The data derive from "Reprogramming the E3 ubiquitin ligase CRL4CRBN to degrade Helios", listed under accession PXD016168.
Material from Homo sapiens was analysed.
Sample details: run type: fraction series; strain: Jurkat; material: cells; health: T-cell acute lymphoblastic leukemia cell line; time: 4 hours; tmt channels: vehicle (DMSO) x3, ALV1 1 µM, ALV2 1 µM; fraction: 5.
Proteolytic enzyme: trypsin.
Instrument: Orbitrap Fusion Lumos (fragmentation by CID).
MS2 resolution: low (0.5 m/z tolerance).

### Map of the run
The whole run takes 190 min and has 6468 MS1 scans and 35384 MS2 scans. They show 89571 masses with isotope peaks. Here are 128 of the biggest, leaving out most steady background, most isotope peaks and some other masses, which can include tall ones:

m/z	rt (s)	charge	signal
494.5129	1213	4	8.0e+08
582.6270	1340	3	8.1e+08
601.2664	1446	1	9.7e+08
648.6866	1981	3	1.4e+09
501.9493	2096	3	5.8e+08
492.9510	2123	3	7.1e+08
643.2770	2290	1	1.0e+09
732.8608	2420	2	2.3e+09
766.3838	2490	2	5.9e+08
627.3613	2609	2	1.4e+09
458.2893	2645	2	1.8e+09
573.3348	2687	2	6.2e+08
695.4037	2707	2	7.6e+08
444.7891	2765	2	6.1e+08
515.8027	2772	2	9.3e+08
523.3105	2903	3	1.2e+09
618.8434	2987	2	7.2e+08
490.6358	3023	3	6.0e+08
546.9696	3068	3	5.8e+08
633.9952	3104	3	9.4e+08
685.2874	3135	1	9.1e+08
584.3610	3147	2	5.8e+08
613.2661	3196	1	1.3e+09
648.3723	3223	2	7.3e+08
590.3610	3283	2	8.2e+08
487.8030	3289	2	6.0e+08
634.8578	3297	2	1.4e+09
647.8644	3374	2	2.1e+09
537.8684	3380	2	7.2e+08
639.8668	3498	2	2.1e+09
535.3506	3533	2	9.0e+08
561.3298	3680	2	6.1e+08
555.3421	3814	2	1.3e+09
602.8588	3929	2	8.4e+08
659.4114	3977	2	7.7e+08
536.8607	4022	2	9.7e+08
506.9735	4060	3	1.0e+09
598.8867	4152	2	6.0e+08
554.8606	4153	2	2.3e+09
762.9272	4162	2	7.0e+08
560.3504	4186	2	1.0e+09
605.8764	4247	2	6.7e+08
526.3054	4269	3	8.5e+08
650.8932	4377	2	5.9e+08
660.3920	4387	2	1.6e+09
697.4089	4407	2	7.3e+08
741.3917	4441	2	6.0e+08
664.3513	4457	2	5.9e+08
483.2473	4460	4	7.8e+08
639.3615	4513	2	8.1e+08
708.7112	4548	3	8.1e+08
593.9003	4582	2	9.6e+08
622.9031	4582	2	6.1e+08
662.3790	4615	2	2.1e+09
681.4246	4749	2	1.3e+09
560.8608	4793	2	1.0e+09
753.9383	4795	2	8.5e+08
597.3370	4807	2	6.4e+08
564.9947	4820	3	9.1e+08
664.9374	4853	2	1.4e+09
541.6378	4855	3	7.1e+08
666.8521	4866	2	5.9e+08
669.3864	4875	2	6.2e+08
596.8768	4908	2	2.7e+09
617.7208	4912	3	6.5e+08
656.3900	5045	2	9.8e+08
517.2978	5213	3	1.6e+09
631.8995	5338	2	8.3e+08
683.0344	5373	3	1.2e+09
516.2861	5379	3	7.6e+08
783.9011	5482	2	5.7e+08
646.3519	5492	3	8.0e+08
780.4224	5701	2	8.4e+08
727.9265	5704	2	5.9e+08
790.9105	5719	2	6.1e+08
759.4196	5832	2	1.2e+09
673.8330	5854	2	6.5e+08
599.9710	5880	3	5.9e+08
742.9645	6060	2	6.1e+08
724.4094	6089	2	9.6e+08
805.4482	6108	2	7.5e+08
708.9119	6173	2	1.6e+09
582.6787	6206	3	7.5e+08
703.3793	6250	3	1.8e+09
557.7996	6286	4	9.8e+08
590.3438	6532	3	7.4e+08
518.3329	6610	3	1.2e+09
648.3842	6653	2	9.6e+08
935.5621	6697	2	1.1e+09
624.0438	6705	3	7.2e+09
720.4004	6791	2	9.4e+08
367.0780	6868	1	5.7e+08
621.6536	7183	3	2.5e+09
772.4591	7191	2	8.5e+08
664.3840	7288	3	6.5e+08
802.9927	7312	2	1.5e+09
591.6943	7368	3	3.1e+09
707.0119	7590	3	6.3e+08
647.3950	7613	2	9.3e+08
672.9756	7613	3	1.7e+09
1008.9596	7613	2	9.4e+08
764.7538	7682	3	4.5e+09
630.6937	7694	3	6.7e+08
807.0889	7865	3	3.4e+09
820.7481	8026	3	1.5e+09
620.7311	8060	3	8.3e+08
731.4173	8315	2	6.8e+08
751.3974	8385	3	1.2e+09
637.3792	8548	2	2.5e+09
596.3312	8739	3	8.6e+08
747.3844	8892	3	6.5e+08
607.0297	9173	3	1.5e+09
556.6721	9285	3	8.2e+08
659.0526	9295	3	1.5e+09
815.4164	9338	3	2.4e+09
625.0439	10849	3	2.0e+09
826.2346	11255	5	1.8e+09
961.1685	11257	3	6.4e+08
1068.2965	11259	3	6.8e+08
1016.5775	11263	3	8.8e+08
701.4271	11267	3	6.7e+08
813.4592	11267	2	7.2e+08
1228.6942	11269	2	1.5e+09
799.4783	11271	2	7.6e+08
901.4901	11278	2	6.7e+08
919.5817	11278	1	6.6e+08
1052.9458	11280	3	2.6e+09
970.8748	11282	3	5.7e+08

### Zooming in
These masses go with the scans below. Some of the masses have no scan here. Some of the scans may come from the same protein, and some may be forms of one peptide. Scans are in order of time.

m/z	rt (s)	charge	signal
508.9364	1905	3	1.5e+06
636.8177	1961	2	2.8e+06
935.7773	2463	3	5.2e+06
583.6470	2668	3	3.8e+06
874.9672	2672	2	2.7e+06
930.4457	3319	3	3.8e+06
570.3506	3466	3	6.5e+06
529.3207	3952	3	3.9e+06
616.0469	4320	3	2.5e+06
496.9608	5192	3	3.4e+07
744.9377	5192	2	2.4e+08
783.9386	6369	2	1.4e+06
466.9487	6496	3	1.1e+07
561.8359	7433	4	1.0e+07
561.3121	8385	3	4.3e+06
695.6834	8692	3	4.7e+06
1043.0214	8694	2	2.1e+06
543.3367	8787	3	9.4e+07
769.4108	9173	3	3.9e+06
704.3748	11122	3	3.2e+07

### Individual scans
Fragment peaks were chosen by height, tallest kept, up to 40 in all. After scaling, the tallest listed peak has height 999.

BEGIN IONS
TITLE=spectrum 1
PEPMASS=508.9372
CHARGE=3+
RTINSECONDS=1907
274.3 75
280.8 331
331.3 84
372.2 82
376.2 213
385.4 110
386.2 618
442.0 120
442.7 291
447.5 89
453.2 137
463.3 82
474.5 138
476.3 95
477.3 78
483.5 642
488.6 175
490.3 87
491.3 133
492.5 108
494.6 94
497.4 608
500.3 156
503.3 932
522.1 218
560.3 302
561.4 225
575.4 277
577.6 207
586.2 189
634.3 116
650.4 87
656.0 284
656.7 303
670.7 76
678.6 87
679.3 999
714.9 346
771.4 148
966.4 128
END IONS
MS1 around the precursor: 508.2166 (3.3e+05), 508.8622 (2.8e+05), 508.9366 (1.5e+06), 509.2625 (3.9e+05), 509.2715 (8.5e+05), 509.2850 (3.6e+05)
Peak labels: none made
Peptide matches: no peptide assigned

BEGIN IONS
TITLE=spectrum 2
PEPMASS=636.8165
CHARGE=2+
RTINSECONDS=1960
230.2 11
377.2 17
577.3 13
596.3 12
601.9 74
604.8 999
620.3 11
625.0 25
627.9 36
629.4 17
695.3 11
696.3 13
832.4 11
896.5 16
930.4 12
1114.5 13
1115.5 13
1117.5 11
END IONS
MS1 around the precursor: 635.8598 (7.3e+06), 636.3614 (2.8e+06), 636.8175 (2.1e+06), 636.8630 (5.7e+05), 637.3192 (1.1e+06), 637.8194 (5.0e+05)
Peak labels: 377.2 y3, 896.5 b5, 627.9 precursor-H2O²⁺
Peptide matches: {"[+229.1629]-IYNM[+15.9949]EMAR": "90%"}
Source protein: Small ribosomal subunit protein bS21m (MRPS21, P82921)

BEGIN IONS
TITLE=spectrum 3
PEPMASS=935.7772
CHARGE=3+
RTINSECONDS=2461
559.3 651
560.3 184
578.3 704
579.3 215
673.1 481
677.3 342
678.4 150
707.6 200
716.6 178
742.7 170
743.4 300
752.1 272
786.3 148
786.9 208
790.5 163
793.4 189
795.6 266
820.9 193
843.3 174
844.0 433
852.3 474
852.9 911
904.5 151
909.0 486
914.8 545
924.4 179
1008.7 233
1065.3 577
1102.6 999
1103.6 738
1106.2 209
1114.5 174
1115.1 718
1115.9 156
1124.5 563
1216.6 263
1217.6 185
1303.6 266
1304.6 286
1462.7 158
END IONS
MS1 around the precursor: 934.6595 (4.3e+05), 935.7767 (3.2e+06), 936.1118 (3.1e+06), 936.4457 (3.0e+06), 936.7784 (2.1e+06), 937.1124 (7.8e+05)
Peak labels: 578.3 y5, 677.3 y6, 790.5 y7, 904.5 y8, 1102.6 y10, 1216.6 y11, 1303.6 y12, 1124.5 y21²⁺, 559.3 b3, 793.4 b5, 673.1 b10²⁺, 752.1 b12²⁺, 795.6 b13²⁺, 852.3 b14²⁺, 1008.7 b17²⁺, 1065.3 b18²⁺, 1114.5 b19²⁺, 742.7 b12-H2O²⁺, 786.3 b13-H2O²⁺, 843.3 b14-H2O²⁺, 560.3 b3 isotope, 579.3 y5 isotope, 678.4 y6 isotope, 1103.6 y10 isotope, 1217.6 y11 isotope
Peptide matches: {"[+229.1629]-SLEPHSDSM[+15.9949]DSASNPTNLVSTSQR": "90%"}
Source protein: Polycomb protein SCMH1 (SCMH1, Q96GD3)

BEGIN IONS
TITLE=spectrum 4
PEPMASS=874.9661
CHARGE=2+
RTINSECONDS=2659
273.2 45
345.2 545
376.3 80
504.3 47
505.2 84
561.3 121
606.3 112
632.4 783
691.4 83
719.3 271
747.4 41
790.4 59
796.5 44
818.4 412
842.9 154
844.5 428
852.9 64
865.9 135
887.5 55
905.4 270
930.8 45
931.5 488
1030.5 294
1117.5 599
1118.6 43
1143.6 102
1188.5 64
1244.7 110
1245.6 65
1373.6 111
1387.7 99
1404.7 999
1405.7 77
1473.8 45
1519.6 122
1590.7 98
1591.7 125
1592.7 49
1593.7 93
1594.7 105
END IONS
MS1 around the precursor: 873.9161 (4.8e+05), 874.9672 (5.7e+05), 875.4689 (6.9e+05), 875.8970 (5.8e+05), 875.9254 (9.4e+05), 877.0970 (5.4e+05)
Peak labels: 376.3 y1, 504.3 y3, 561.3 y4, 632.4 y5, 747.4 y6, 844.5 y7, 931.5 y8, 1030.5 y9, 1143.6 y10, 1244.7 y11, 1404.7 y12, 345.2 b1, 505.2 b2, 606.3 b3, 719.3 b4, 818.4 b5, 905.4 b6, 1117.5 b8, 1188.5 b9, 1245.6 b10, 1373.6 b12, 1387.7 y12-NH3, 887.5 b6-H2O, 691.4 a4, 790.4 a5, 865.9 precursor-H2O²⁺, 1118.6 b8 isotope, 1405.7 y12 isotope
Peptide matches: {"[+229.1629]-N[+0.9840]C[+57.0215]TIVSPDAGGAK[+229.1629]": "99%"}
Source protein: Ribose-phosphate pyrophosphokinase 1 (PRPS1, P60891)

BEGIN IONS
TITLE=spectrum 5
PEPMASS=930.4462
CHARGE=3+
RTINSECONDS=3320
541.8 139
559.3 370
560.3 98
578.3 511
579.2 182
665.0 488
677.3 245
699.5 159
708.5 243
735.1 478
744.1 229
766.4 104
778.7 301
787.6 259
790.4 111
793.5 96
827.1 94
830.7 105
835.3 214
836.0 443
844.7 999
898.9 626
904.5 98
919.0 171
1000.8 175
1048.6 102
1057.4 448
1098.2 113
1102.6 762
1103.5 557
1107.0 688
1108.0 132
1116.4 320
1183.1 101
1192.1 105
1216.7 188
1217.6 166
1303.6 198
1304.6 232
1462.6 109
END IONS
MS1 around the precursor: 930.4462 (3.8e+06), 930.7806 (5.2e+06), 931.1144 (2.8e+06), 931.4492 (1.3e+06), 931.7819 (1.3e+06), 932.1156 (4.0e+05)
Relative to scan 3, this peptide measures about 15.99 Da lighter. Recurring here: that scan's b5, y5, y6, y7, y8, y10, y11 and y12. Shifted by that mass, divided by the ion's charge: scan 3's b10²⁺ to 665.0, b12²⁺ to 744.1, b14²⁺ to 844.7, b17²⁺ to 1000.8, b18²⁺ to 1057.4.
Peak labels: 578.3 y5, 677.3 y6, 790.4 y7, 904.5 y8, 1102.6 y10, 1216.7 y11, 1303.6 y12, 1116.4 y21²⁺, 559.3 b3, 793.5 b5, 541.8 b8²⁺, 665.0 b10²⁺, 708.5 b11²⁺, 744.1 b12²⁺, 844.7 b14²⁺, 1000.8 b17²⁺, 1057.4 b18²⁺, 735.1 b12-H2O²⁺, 835.3 b14-H2O²⁺, 787.6 b13²⁺ or y22³⁺, 1107.0 b19²⁺ or y21-H2O²⁺, 579.2 y5 isotope, 1103.5 y10 isotope, 1217.6 y11 isotope
Peptide matches: {"[+229.1629]-SLEPHSDSMDSASNPTNLVSTSQR": "99%"}
Source protein: Polycomb protein SCMH1 (SCMH1, Q96GD3)

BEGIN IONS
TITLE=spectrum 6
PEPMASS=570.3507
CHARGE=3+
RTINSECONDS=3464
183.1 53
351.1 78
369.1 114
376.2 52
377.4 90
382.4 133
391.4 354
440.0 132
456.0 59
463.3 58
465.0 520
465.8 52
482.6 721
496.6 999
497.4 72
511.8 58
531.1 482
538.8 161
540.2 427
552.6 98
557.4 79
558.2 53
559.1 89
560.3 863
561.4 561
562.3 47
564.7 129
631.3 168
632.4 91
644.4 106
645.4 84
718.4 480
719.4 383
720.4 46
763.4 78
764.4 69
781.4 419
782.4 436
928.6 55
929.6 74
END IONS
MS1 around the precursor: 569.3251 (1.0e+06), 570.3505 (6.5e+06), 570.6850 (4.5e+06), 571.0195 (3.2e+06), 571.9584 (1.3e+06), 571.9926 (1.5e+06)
Peak labels: 376.2 y1, 463.3 y2, 560.3 y3, 631.3 y4, 718.4 y5, 928.6 y7, 465.0 y7²⁺, 557.4 b3, 644.4 b4, 781.4 b5, 391.4 b5²⁺, 440.0 b6²⁺, 496.6 b7²⁺, 540.2 b8²⁺, 763.4 b5-H2O, 382.4 b5-H2O²⁺, 564.7 precursor-H2O³⁺, 632.4 y4 isotope
Peptide matches: {"[+229.1629]-TLISHPISAPSK[+229.1629]": "99%"}
Source protein: Polycomb protein SCMH1 (SCMH1, Q96GD3)

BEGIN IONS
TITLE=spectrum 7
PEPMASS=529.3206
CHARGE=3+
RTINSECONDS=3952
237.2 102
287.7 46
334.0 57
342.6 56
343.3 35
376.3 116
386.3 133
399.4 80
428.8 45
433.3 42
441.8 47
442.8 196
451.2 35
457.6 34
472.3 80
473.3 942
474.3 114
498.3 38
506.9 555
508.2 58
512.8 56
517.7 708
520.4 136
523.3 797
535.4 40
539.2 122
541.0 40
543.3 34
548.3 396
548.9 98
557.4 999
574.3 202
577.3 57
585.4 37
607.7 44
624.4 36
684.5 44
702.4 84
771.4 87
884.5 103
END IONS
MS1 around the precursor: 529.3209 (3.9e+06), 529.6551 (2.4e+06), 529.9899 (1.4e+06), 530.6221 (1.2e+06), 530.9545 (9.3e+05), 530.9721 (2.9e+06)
Peak labels: 376.3 y1, 473.3 y2, 237.2 y2²⁺, 574.3 y3, 287.7 y3²⁺, 702.4 y4, 624.4 b4, 771.4 b5, 386.3 b5²⁺, 884.5 b6, 442.8 b6²⁺, 506.9 b7²⁺, 557.4 b8²⁺, 684.5 y4-H2O, 399.4 y5-H2O²⁺, 548.3 b8-H2O²⁺, 523.3 precursor-H2O³⁺, 474.3 y2 isotope
Peptide matches: {"[+229.1629]-HGSLFLQTPK[+229.1629]": "99%"}
Source protein: L-lactate dehydrogenase B chain (LDHB, P07195)

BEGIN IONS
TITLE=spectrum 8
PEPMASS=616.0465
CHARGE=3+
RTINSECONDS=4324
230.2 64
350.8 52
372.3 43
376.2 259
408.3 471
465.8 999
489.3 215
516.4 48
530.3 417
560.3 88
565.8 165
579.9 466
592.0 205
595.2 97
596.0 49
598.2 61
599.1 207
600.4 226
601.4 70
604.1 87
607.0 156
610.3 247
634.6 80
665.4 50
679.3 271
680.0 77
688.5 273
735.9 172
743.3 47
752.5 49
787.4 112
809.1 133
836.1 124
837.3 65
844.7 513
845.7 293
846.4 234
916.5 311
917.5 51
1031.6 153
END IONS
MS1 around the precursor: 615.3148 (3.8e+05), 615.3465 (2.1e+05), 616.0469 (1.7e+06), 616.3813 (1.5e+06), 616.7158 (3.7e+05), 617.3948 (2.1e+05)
Peak labels: 376.2 y1, 489.3 y2, 688.5 y4, 787.4 y5, 916.5 y6, 1031.6 y7, 516.4 y7²⁺, 752.5 y9²⁺, 350.8 b2²⁺, 408.3 b3²⁺, 465.8 b4²⁺, 530.3 b5²⁺, 579.9 b6²⁺, 679.3 b8²⁺, 735.9 b9²⁺, 600.4 y3-NH3, 743.3 y9-H2O²⁺, 610.3 precursor-H2O³⁺, 601.4 y3-NH3 isotope, 917.5 y6 isotope
Peptide matches: {"[+229.1629]-LK[+229.1629]DDEVAQLK[+229.1629]": "99%"}
Source protein: L-lactate dehydrogenase B chain (LDHB, P07195)

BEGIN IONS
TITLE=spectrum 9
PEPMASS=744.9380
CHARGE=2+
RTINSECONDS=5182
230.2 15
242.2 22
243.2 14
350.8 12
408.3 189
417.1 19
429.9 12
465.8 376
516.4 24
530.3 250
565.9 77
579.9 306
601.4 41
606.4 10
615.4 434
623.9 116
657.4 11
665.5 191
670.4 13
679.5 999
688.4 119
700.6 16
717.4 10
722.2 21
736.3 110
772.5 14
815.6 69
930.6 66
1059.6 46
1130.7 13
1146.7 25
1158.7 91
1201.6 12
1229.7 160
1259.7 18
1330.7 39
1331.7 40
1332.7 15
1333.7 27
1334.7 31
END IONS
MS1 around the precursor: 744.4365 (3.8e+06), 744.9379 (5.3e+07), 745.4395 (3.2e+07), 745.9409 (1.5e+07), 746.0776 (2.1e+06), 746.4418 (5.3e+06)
Compared with scan 8, this peptide measures about 357.26 Da lighter. Recurring here: that scan's b4²⁺, b5²⁺, b6²⁺ and b8²⁺.
Peak labels: 1146.7 y8, 815.6 b3, 930.6 b4, 465.8 b4²⁺, 1059.6 b5, 530.3 b5²⁺, 1158.7 b6, 579.9 b6²⁺, 1229.7 b7, 615.4 b7²⁺, 679.5 b8²⁺, 242.2 y2-H2O
Peptide matches: {"[+229.1629]-LK[+229.1629]DDEVAQL": "99%"}
Source protein: L-lactate dehydrogenase B chain (LDHB, P07195)

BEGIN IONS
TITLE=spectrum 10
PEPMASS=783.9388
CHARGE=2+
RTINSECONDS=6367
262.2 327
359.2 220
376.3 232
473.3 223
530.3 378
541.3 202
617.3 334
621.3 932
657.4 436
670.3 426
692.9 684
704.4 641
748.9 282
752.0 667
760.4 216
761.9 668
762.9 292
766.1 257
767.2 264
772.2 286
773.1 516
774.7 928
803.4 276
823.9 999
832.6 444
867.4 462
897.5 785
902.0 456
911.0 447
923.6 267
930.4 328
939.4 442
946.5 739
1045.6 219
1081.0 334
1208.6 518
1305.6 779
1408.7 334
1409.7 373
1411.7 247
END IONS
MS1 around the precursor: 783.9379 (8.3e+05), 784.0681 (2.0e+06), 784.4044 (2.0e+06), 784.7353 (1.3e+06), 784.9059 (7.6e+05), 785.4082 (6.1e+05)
Peak labels: 1208.6 y11, 359.2 b1, 1045.6 b8, 803.4 a6
Peptide matches: {"[+229.1629]-ETSLNGTIFTVR": "70%"}
Source protein: Bromodomain and PHD finger-containing protein 3 (BRPF3, Q9ULD4), if the peptide is right

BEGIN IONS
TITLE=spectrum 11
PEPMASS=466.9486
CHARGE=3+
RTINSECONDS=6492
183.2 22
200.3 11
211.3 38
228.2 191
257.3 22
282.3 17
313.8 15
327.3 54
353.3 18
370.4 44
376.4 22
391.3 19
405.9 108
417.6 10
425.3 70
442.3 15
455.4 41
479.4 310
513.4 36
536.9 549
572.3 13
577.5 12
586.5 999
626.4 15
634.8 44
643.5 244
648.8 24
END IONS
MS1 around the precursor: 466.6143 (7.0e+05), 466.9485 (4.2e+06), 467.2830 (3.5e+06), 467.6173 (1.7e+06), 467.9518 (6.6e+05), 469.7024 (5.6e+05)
Peak labels: 376.4 y1, 513.4 y2, 257.3 y2²⁺, 370.4 y4²⁺, 405.9 y5²⁺, 479.4 y6²⁺, 536.9 y7²⁺, 586.5 y8²⁺, 643.5 y9²⁺, 228.2 b2, 327.3 b3, 442.3 b4, 211.3 b2-NH3, 425.3 b4-NH3
Peptide matches: {"LNVDFALIHK[+229.1629]": "99%"}
Source protein: Ribose-phosphate pyrophosphokinase 1 (PRPS1, P60891) (or a close relative)

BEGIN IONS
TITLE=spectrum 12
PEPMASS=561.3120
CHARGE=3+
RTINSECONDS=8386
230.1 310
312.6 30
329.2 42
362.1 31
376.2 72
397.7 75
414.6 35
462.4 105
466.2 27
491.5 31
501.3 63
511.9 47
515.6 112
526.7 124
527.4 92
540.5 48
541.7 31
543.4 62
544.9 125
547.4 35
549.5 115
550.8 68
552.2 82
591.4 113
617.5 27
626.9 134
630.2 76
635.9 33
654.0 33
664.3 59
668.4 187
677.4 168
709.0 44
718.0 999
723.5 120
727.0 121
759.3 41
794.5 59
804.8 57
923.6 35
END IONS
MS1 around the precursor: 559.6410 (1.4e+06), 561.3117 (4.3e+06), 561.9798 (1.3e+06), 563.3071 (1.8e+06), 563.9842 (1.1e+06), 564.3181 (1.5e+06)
Peak labels: 230.1 y2, 329.2 y3, 501.3 y5, 630.2 y6, 759.3 y7, 527.4 b3, 723.5 b5, 794.5 b6, 923.6 b7, 462.4 b7²⁺, 526.7 b8²⁺, 591.4 b9²⁺, 626.9 b10²⁺, 677.4 b11²⁺, 727.0 b12²⁺, 668.4 b11-H2O²⁺, 718.0 b12-H2O²⁺
Peptide matches: {"[+229.1629]-LIAPVAEEEATVPN": "99%"}
Source protein: L-lactate dehydrogenase B chain (LDHB, P07195)

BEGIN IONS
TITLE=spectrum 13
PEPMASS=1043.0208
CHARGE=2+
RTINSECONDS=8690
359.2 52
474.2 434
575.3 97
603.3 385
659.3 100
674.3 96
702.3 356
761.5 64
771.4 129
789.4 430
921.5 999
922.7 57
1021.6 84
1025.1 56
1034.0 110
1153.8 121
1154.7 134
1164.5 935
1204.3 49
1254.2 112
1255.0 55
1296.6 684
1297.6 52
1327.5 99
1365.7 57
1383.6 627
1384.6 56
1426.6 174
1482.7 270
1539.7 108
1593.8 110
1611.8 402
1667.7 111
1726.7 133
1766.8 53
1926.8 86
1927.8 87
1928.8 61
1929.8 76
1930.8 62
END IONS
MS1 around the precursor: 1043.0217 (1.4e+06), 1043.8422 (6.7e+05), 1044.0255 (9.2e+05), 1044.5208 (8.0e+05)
Peak labels: 659.3 y6, 921.5 y8, 1296.6 y11, 1383.6 y12, 1482.7 y13, 1611.8 y14, 1726.7 y15, 359.2 b1, 474.2 b2, 603.3 b3, 702.3 b4, 789.4 b5, 1164.5 b8, 1327.5 b9, 1426.6 b10, 1539.7 b11, 1667.7 b12, 1766.8 b13, 1365.7 y12-H2O, 1593.8 y14-H2O, 771.4 b5-H2O, 575.3 a3, 674.3 a4, 761.5 a5, 1021.6 a7, 1034.0 precursor-H2O²⁺, 922.7 y8 isotope, 1297.6 y11 isotope, 1384.6 y12 isotope
Peptide matches: {"[+229.1629]-EDEVSPYDYVLQVSGR": "99%"}
Source protein: Phosphatidylinositol 4,5-bisphosphate 3-kinase catalytic subunit beta isoform (PIK3CB, P42338)

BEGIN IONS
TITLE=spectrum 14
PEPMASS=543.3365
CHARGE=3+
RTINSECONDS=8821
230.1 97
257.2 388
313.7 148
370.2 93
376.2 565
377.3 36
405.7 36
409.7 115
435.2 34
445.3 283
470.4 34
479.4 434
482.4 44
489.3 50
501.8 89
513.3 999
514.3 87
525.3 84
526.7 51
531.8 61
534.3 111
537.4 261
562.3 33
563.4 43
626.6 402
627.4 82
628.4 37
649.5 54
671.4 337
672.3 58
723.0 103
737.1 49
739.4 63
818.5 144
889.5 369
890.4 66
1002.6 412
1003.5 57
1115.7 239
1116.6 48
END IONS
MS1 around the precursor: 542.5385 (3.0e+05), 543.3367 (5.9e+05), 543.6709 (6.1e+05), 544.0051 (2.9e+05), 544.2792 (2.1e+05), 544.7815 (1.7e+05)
Relative to scan 11, the neutral mass is about 229.16 Da heavier. Shared peaks include that scan's y1, y2, y2²⁺, y4²⁺, y5²⁺ and y6²⁺. Shifted by that mass: scan 11's b4 to 671.4.
Peak labels: 376.2 y1, 513.3 y2, 257.2 y2²⁺, 313.7 y3²⁺, 739.4 y4, 370.2 y4²⁺, 405.7 y5²⁺, 479.4 y6²⁺, 671.4 b4, 818.5 b5, 409.7 b5²⁺, 889.5 b6, 445.3 b6²⁺, 1002.6 b7, 501.8 b7²⁺, 1115.7 b8, 470.4 y6-H2O²⁺, 626.6 y3 or b9²⁺, 377.3 y1 isotope, 514.3 y2 isotope, 672.3 b4 isotope, 890.4 b6 isotope, 1003.5 b7 isotope, 1116.6 b8 isotope
Peptide matches: {"[+229.1629]-LNVDFALIHK[+229.1629]": "99%"}
Source protein: Ribose-phosphate pyrophosphokinase 1 (PRPS1, P60891) (or a close relative)

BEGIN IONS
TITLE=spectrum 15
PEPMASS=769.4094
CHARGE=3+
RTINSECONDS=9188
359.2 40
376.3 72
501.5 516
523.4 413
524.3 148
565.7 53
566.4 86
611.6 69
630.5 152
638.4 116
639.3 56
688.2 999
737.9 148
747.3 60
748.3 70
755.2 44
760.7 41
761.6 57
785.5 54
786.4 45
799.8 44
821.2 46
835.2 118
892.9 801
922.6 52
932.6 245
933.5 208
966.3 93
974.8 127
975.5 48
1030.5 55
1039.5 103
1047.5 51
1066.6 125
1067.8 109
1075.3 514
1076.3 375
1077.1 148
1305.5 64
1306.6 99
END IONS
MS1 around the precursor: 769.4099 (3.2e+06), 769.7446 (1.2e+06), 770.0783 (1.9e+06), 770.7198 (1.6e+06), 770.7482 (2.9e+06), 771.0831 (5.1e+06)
Peak labels: 376.3 y1, 523.4 y2, 638.4 y3, 785.5 y4, 932.6 y5, 1047.5 y6, 1305.5 y8, 974.8 y12²⁺, 359.2 b1, 501.5 b5²⁺, 630.5 b7²⁺, 688.2 b8²⁺, 761.6 b9²⁺, 835.2 b10²⁺, 892.9 b11²⁺, 966.3 b12²⁺, 1030.5 y6-NH3, 639.3 y3 isotope
Peptide matches: {"[+229.1629]-EGLK[+229.1629]DEEDFFDFK[+229.1629]": "99%"}
Source protein: PHD finger protein 20-like protein 1 (PHF20L1, A8MW92)

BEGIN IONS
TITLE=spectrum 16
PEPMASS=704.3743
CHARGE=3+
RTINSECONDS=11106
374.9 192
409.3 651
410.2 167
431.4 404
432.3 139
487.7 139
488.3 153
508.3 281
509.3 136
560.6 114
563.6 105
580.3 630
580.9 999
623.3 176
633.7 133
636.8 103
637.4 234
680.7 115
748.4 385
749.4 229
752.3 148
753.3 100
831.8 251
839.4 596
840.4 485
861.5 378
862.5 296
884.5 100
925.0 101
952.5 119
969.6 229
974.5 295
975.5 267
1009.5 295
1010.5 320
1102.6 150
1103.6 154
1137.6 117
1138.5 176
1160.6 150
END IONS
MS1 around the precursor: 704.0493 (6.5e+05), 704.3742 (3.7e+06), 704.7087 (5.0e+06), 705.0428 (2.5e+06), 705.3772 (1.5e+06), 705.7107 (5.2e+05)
Peak labels: 409.3 y3, 508.3 y4, 623.3 y5, 752.3 y6, 839.4 y7, 952.5 y8, 1009.5 y9, 1137.6 y10, 748.4 b4, 861.5 b5, 431.4 b5²⁺, 974.5 b6, 1102.6 b7, 580.3 b8²⁺, 636.8 b9²⁺, 680.7 b10²⁺, 410.2 y3 isotope, 749.4 b4 isotope
Peptide matches: {"[+229.1629]-DFQQLLQGISEDVPHR": "99%"}
Source protein: Integrator complex subunit 6 (INTS6, Q9UL03)

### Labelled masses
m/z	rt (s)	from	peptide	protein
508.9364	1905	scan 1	unassigned	-
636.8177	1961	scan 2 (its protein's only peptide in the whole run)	[+229.1629]-IYNM[+15.9949]EMAR	MRPS21 (rests on one peptide)
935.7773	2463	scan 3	[+229.1629]-SLEPHSDSM[+15.9949]DSASNPTNLVSTSQR	SCMH1
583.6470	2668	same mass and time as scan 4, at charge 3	[+229.1629]-N[+0.9840]C[+57.0215]TIVSPDAGGAK[+229.1629]	PRPS1
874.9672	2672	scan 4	[+229.1629]-N[+0.9840]C[+57.0215]TIVSPDAGGAK[+229.1629]	PRPS1
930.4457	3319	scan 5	[+229.1629]-SLEPHSDSMDSASNPTNLVSTSQR	SCMH1
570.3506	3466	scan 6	[+229.1629]-TLISHPISAPSK[+229.1629]	SCMH1
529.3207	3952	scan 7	[+229.1629]-HGSLFLQTPK[+229.1629]	LDHB
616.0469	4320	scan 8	[+229.1629]-LK[+229.1629]DDEVAQLK[+229.1629]	LDHB
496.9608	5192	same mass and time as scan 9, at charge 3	[+229.1629]-LK[+229.1629]DDEVAQL	LDHB
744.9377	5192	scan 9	[+229.1629]-LK[+229.1629]DDEVAQL	LDHB
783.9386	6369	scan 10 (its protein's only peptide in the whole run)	[+229.1629]-ETSLNGTIFTVR (uncertain)	BRPF3, if the peptide is right (rests on one peptide)
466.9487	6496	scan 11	LNVDFALIHK[+229.1629]	PRPS1 (or a close relative)
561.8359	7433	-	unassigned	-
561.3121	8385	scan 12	[+229.1629]-LIAPVAEEEATVPN	LDHB
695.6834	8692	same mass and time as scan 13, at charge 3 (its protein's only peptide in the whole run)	[+229.1629]-EDEVSPYDYVLQVSGR	PIK3CB (rests on one peptide)
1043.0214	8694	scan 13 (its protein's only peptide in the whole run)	[+229.1629]-EDEVSPYDYVLQVSGR	PIK3CB (rests on one peptide)
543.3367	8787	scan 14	[+229.1629]-LNVDFALIHK[+229.1629]	PRPS1 (or a close relative)
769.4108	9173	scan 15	[+229.1629]-EGLK[+229.1629]DEEDFFDFK[+229.1629]	PHF20L1
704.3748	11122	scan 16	[+229.1629]-DFQQLLQGISEDVPHR	INTS6

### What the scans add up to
- Scans 3, 5 and 6: 2 peptides of Polycomb protein SCMH1 (SCMH1, Q96GD3). These scans cover residues 287-298 and 502-525 of its 660 residues.
- Scans 4, 11 and 14: 2 peptides of Ribose-phosphate pyrophosphokinase 1 (PRPS1, P60891). These scans cover residues 164-176 and 185-194 of its 318 residues. 1 of the peptides could also come from a close relative.
- Scans 7, 8, 9 and 12: 4 peptides of L-lactate dehydrogenase B chain (LDHB, P07195). These scans cover residues 8-21, 68-77 and 309-318 of its 334 residues.